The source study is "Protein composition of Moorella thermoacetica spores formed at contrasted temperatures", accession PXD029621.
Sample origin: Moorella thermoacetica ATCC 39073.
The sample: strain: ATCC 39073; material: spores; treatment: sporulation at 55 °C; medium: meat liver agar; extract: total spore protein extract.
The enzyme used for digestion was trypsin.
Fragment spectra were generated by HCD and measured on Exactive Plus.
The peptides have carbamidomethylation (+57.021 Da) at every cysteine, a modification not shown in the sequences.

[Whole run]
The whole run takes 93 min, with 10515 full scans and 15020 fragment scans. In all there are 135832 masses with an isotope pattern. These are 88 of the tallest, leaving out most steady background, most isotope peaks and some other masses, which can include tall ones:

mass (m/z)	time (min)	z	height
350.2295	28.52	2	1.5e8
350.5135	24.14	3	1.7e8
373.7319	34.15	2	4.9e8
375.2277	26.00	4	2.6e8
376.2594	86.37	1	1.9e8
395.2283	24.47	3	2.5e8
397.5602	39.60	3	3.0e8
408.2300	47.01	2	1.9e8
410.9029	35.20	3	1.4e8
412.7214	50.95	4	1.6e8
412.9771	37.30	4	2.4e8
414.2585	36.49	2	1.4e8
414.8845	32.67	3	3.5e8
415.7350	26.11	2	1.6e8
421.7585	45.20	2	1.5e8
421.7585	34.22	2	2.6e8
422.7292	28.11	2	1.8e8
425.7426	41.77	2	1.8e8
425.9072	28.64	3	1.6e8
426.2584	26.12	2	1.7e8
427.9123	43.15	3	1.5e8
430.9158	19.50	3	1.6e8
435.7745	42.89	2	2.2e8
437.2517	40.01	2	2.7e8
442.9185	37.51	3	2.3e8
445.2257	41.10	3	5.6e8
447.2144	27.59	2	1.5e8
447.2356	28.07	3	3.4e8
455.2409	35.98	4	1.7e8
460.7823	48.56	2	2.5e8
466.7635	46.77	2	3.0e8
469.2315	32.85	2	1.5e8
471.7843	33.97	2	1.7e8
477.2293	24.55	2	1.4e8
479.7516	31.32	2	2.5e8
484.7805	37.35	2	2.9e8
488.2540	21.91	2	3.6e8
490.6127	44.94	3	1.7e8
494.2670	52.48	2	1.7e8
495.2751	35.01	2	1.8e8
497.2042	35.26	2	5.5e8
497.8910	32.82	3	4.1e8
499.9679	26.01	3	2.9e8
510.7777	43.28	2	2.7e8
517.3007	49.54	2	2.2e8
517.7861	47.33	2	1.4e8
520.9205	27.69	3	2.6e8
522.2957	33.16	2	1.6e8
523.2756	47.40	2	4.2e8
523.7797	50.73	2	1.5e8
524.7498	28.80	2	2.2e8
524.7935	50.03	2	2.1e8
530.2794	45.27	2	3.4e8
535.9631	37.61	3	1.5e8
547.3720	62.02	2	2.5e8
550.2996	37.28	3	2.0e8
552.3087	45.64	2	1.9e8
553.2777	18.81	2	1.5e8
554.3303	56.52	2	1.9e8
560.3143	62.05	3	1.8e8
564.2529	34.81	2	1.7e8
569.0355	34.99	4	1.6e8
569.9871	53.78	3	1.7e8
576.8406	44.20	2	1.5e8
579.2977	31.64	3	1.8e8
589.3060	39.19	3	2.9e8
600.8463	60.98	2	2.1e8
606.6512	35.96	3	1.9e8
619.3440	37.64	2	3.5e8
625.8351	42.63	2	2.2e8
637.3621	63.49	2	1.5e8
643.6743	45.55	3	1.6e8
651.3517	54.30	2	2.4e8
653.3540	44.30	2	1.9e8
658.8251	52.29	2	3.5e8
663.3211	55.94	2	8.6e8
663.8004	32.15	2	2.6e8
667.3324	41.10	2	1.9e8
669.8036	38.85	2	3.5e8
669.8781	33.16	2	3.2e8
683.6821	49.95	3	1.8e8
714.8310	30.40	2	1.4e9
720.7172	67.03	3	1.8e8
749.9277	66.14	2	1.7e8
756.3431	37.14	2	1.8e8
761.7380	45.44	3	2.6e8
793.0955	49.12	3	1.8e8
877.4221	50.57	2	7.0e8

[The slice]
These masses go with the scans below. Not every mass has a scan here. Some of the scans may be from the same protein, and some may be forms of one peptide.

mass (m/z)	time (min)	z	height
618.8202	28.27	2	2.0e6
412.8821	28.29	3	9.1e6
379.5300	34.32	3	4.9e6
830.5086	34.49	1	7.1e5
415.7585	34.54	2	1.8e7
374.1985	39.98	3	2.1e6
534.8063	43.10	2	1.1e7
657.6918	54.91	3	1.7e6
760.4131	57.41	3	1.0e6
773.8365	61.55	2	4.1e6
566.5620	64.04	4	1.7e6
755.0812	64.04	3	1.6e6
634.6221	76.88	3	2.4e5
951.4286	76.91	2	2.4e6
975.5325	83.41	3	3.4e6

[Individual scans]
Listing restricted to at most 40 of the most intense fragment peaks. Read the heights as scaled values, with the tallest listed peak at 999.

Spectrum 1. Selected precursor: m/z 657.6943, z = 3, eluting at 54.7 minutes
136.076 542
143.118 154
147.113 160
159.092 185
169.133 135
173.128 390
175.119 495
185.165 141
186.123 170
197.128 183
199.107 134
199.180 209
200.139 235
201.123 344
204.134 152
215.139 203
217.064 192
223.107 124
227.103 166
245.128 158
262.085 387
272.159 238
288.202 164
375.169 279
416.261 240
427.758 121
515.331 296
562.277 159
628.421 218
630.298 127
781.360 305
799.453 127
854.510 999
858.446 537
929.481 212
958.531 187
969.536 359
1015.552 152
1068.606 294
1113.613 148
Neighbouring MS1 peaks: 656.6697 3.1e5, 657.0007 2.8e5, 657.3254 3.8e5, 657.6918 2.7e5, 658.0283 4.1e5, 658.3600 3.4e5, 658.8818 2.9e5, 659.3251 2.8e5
Proposed peptides:
- M[Oxidation]NLETVAKVDPEIVAAVR (confidence 90%)
Peak identities: [(854.510, "y8"), (175.119, "y1"), (262.085, "b2"), (969.536, "y9"), (515.331, "y5"), (1068.606, "y10"), (375.169, "b3"), (416.261, "y4"), (272.159, "int(TVA)"), (427.758, "y8++")]

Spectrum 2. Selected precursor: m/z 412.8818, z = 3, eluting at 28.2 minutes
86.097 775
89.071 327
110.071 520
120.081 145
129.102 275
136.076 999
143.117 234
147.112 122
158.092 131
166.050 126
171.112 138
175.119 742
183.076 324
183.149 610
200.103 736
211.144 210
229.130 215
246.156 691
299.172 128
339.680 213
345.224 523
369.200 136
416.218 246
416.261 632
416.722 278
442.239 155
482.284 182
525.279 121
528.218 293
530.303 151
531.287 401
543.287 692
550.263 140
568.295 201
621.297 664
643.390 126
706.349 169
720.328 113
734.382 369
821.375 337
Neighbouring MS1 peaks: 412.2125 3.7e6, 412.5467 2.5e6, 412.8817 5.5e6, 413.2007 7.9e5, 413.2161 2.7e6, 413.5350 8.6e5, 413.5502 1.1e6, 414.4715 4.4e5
Proposed peptides:
- TGRIDYDAVAR (confidence 99%)
Peak identities: [(136.076, "Y immonium"), (86.097, "L/I immonium"), (175.119, "y1"), (543.287, "b5"), (246.156, "y2"), (416.261, "y4"), (345.224, "y3"), (531.287, "y5"), (821.375, "b7"), (143.117, "int(AV-CO)"), (229.130, "y2-NH3"), (568.295, "y10++"), (706.349, "b6"), (442.239, "int(GRID)"), (171.112, "int(AV)"), (158.092, "b3++"), (525.279, "b5-H2O")]

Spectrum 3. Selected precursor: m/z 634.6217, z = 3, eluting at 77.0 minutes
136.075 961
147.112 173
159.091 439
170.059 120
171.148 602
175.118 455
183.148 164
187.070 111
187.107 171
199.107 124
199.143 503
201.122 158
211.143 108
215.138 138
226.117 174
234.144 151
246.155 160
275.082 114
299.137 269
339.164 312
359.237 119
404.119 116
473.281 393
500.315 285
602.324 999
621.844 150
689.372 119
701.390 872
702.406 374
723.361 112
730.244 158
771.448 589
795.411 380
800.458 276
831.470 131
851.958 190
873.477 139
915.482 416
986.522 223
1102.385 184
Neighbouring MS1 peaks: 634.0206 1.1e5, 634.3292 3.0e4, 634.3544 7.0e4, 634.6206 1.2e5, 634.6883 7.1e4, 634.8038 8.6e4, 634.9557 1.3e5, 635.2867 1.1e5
Proposed peptides:
- YYGGCEWADVVENLAR (confidence 99%)
Peak identities: [(602.324, "y5"), (136.075, "Y immonium"), (701.390, "y6"), (171.148, "int(VV-CO)"), (199.143, "int(VV)"), (175.118, "y1"), (159.091, "W immonium"), (915.482, "y8"), (473.281, "y4"), (800.458, "y7"), (299.137, "a2"), (986.522, "y9"), (1102.385, "b9"), (246.155, "y2"), (730.244, "b6"), (359.237, "y3"), (404.119, "int(GGCE)"), (275.082, "int(GGC)"), (187.070, "int(AD)")]

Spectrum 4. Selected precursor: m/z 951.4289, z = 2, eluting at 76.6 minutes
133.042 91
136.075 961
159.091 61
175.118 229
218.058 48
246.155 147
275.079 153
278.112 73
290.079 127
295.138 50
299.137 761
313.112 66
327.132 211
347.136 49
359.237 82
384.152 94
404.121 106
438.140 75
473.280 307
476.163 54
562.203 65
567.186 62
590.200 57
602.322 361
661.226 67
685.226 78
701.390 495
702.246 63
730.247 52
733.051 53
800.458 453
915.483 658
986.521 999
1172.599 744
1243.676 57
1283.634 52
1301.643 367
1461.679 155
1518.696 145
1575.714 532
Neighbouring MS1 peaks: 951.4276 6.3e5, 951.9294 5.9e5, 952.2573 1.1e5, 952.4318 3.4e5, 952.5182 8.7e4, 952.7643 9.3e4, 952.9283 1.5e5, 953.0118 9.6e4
The same neutral mass as scan 3, in a different charge state and at about the same time. Recurring here: that scan's y2, y3, y4, y5, y6, y7, y8 and y9.
Proposed peptides:
- YYGGCEWADVVENLAR (confidence 99%)
Peak identities: [(986.521, "y9"), (136.075, "Y immonium"), (299.137, "a2"), (1172.599, "y10"), (915.483, "y8"), (1575.714, "y14"), (701.390, "y6"), (800.458, "y7"), (1301.643, "y11"), (602.322, "y5"), (473.280, "y4"), (175.118, "y1"), (327.132, "b2"), (1461.679, "y12"), (275.079, "int(GGC)"), (246.155, "y2"), (1518.696, "y13"), (290.079, "int(CE)"), (404.121, "int(GGCE)"), (384.152, "b3"), (133.042, "C(cam) immonium"), (359.237, "y3"), (438.140, "int(YGGC)"), (278.112, "int(YGG)"), (702.246, "a6"), (159.091, "W immonium"), (730.247, "b6"), (1283.634, "y11-H2O"), (218.058, "int(GC)")]

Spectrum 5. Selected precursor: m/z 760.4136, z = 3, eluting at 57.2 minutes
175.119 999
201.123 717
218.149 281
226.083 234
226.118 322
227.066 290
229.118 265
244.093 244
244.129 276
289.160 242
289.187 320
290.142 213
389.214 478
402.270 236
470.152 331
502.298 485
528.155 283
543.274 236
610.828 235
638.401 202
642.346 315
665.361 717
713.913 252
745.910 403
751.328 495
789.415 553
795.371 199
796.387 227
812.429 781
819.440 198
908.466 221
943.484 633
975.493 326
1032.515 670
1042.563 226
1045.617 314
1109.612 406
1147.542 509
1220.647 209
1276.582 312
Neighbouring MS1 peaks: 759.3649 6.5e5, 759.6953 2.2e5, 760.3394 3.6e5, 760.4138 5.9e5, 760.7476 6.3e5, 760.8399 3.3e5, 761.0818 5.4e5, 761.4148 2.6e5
Proposed peptides:
- DIDKAVFPGVQGGPLM[Oxidation]HVIAAK (confidence 99%)
Peak identities: [(201.123, "a2"), (943.484, "b9"), (789.415, "b7"), (1109.612, "y11"), (745.910, "y15++"), (289.187, "y3"), (642.346, "b6"), (1045.617, "y11-CH4SO"), (218.149, "y2"), (244.129, "int(DK)"), (229.118, "b2"), (713.913, "y15-CH4SO++"), (402.270, "y4"), (543.274, "b5"), (610.828, "y12-NH3++"), (1042.563, "b10"), (1220.647, "y12-NH3"), (638.401, "y6"), (819.440, "y16++")]

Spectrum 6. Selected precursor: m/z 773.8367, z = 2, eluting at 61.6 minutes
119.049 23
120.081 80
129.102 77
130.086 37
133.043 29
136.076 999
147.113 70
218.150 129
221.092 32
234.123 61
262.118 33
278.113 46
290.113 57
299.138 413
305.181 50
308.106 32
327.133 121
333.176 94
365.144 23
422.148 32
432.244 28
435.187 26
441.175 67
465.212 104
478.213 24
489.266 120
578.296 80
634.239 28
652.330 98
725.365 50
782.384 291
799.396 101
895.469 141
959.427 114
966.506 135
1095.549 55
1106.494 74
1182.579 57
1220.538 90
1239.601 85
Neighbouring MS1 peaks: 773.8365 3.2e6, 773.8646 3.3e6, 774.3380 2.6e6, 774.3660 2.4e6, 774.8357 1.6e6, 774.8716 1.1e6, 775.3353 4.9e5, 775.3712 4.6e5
Proposed peptides:
- YYNFCFYGVDAK (confidence 99%)
Peak identities: [(136.076, "Y immonium"), (299.138, "a2"), (218.150, "y2"), (327.133, "b2"), (489.266, "y5"), (959.427, "y8"), (799.396, "y7"), (652.330, "y6"), (333.176, "y3"), (1220.538, "y10"), (120.081, "F immonium"), (129.102, "y1-H2O"), (1106.494, "y9"), (147.113, "y1"), (441.175, "b3"), (234.123, "int(NF-CO)"), (278.113, "int(YN)"), (130.086, "y1-NH3"), (262.118, "int(NF)"), (422.148, "int(NFC)"), (308.106, "int(FC)"), (221.092, "int(YG)"), (133.043, "C(cam) immonium"), (432.244, "y4"), (435.187, "int(YGVD)")]
Probably mixed in: GSYGSEALGFLCSAK (2+), giving y3 305.181, b4 365.144, y4 465.212, y5 578.296, y6 725.365, y7 782.384, y8 895.469, y9 966.506, y10 1095.549, y11 1182.579, y12 1239.601

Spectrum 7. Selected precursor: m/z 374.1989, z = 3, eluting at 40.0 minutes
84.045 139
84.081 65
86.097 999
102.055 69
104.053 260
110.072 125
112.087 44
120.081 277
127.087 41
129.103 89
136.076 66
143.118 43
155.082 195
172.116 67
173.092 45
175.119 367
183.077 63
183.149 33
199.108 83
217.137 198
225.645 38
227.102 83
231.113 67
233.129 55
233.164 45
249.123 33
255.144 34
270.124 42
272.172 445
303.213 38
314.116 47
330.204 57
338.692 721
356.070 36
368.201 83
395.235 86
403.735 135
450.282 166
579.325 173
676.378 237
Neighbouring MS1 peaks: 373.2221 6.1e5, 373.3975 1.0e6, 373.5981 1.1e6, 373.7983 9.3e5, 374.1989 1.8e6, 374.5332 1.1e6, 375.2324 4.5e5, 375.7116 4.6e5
Proposed peptides:
- EAMLPEFKR (confidence 99%)
Peak identities: [(86.097, "L/I immonium"), (338.692, "y5++"), (175.119, "y1"), (120.081, "F immonium"), (104.053, "M immonium"), (676.378, "y5"), (579.325, "y4"), (450.282, "y3"), (84.045, "E-H2O immonium"), (395.235, "y6++"), (199.108, "int(PE-CO)"), (227.102, "int(PE)"), (102.055, "a1"), (84.081, "K-NH3 immonium"), (183.077, "b2-H2O"), (314.116, "b3-H2O"), (173.092, "a2"), (112.087, "R-NH3 immonium"), (303.213, "y2"), (225.645, "y3++")]

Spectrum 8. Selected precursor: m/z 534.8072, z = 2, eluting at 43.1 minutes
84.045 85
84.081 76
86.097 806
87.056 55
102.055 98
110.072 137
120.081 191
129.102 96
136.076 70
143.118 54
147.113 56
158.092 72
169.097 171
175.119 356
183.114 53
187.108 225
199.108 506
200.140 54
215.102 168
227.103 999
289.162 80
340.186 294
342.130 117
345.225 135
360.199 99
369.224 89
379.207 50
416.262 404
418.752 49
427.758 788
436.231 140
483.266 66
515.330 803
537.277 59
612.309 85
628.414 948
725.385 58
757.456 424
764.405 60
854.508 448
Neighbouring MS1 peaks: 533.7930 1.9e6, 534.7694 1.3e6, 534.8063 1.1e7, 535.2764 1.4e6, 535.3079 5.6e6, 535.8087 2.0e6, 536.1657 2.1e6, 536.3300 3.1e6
Relative to scan 1, this peptide measures about 902.46 Da lighter. Recurring here: scan 1's y1, y4, y5, y8 and y8++.
Proposed peptides:
- VDPEIVAAVR (confidence 99%)
Peak identities: [(227.103, "int(PE)"), (628.414, "y6"), (86.097, "L/I immonium"), (515.330, "y5"), (427.758, "y8++"), (199.108, "int(PE-CO)"), (854.508, "y8"), (757.456, "y7"), (416.262, "y4"), (175.119, "y1"), (340.186, "int(PEI)"), (187.108, "a2"), (215.102, "b2"), (345.225, "y3"), (342.130, "int(DPE)"), (102.055, "E immonium"), (84.045, "E-H2O immonium"), (158.092, "y1-NH3"), (418.752, "y8-H2O++")]

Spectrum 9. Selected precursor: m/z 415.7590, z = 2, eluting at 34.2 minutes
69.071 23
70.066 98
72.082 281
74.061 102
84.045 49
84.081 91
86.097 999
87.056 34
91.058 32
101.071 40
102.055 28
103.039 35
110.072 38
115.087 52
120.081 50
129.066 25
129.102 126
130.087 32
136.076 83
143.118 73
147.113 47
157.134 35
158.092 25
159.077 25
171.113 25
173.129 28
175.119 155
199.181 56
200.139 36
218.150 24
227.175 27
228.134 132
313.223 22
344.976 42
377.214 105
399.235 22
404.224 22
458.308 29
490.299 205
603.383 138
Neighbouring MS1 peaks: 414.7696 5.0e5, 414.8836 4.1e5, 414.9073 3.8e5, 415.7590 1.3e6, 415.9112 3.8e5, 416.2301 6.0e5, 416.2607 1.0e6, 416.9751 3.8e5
Proposed peptides:
- GGIILTTR (confidence 99%)
Peak identities: [(86.097, "L/I immonium"), (490.299, "y4"), (175.119, "y1"), (603.383, "y5"), (228.134, "b3"), (377.214, "y3"), (74.061, "T immonium"), (143.118, "int(GI-CO)"), (199.181, "int(II-CO)"), (200.139, "a3"), (87.056, "a2"), (227.175, "int(II)"), (171.113, "int(GI)"), (158.092, "y1-NH3")]

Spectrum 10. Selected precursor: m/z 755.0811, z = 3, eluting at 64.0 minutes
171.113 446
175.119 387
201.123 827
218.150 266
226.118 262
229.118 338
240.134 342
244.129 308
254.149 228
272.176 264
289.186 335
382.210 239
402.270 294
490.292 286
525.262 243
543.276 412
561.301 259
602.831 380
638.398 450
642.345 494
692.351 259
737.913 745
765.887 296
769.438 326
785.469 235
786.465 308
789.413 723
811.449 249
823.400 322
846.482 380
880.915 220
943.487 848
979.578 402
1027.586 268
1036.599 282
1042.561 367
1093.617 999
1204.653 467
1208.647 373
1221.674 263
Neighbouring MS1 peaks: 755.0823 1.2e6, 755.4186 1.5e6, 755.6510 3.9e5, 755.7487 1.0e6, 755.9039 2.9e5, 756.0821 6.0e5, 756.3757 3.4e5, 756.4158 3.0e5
Relative to scan 5, this peptide measures about 16.00 Da lighter. The peaks in common include scan 5's b6, b7, b9, b10, y2, y3, y4 and y6. Shifted by that mass, divided by the ion's charge: scan 5's y11 to 1093.617, y15++ to 737.913, y16++ to 811.449.
Proposed peptides:
- DIDKAVFPGVQGGPLMHVIAAK (confidence 99%)
Peak identities: [(1093.617, "y11"), (943.487, "b9"), (201.123, "a2"), (737.913, "y15++"), (789.413, "b7"), (642.345, "b6"), (1204.653, "y12-NH3"), (638.398, "y6"), (171.113, "int(AV)"), (543.276, "b5"), (979.578, "y9"), (602.831, "y12-NH3++"), (1042.561, "b10"), (229.118, "b2"), (289.186, "y3"), (769.438, "y7"), (244.129, "int(DK)"), (402.270, "y4"), (490.292, "y9++"), (1036.599, "y10"), (218.150, "y2"), (1221.674, "y12"), (811.449, "y16++"), (525.262, "b5-H2O"), (382.210, "int(PGVQ)"), (254.149, "int(PGV)")]

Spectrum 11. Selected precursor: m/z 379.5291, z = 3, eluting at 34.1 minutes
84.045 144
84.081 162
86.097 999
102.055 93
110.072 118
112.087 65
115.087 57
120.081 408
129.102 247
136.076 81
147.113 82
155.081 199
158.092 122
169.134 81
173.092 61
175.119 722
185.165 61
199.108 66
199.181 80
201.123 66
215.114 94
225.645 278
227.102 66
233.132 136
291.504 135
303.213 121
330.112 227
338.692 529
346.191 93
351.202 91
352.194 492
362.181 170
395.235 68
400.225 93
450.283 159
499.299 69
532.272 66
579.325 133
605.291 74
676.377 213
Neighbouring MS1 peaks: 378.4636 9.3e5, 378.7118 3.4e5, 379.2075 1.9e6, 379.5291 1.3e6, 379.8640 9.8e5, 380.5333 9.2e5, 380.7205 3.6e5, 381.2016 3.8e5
Compared with scan 7, the neutral mass is about 15.99 Da heavier. The peaks in common include that scan's y1, y2, y3, y3++, y4, y5, y5++ and y6++.
Proposed peptides:
- EAM[Oxidation]LPEFKR (confidence 99%)
Peak identities: [(86.097, "L/I immonium"), (175.119, "y1"), (338.692, "y5++"), (120.081, "F immonium"), (225.645, "y3++"), (330.112, "b3-H2O"), (676.377, "y5"), (84.081, "K-NH3 immonium"), (450.283, "y3"), (84.045, "E-H2O immonium"), (579.325, "y4"), (158.092, "y1-NH3"), (303.213, "y2"), (102.055, "a1"), (395.235, "y6++"), (227.102, "int(PE)"), (199.108, "int(PE-CO)"), (112.087, "R-NH3 immonium"), (173.092, "a2")]

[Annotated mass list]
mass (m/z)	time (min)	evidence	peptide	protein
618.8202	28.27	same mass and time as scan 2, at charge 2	TGRIDYDAVAR	glyA
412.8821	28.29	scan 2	TGRIDYDAVAR	glyA
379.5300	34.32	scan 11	EAM[Oxidation]LPEFKR	glyA
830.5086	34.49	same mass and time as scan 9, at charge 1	GGIILTTR	glyA
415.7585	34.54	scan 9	GGIILTTR	glyA
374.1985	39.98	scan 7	EAMLPEFKR	glyA
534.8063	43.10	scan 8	VDPEIVAAVR	glyA
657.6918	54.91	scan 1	M[Oxidation]NLETVAKVDPEIVAAVR	glyA
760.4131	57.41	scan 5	DIDKAVFPGVQGGPLM[Oxidation]HVIAAK	glyA
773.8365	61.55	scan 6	YYNFCFYGVDAK	glyA
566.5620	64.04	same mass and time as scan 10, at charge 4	DIDKAVFPGVQGGPLMHVIAAK	glyA
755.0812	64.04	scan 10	DIDKAVFPGVQGGPLMHVIAAK	glyA
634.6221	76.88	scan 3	YYGGCEWADVVENLAR	glyA
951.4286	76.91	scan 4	YYGGCEWADVVENLAR	glyA
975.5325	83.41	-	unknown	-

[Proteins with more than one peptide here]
- Scans 1, 2, 3, 4, 5, 6, 7, 8, 9, 10 and 11: 8 peptides of Serine hydroxymethyltransferase (glyA, Q2RFW7). These scans cover residues 1-18, 62-77, 137-159, 235-242, 247-268 and 274-282 of its 416 residues.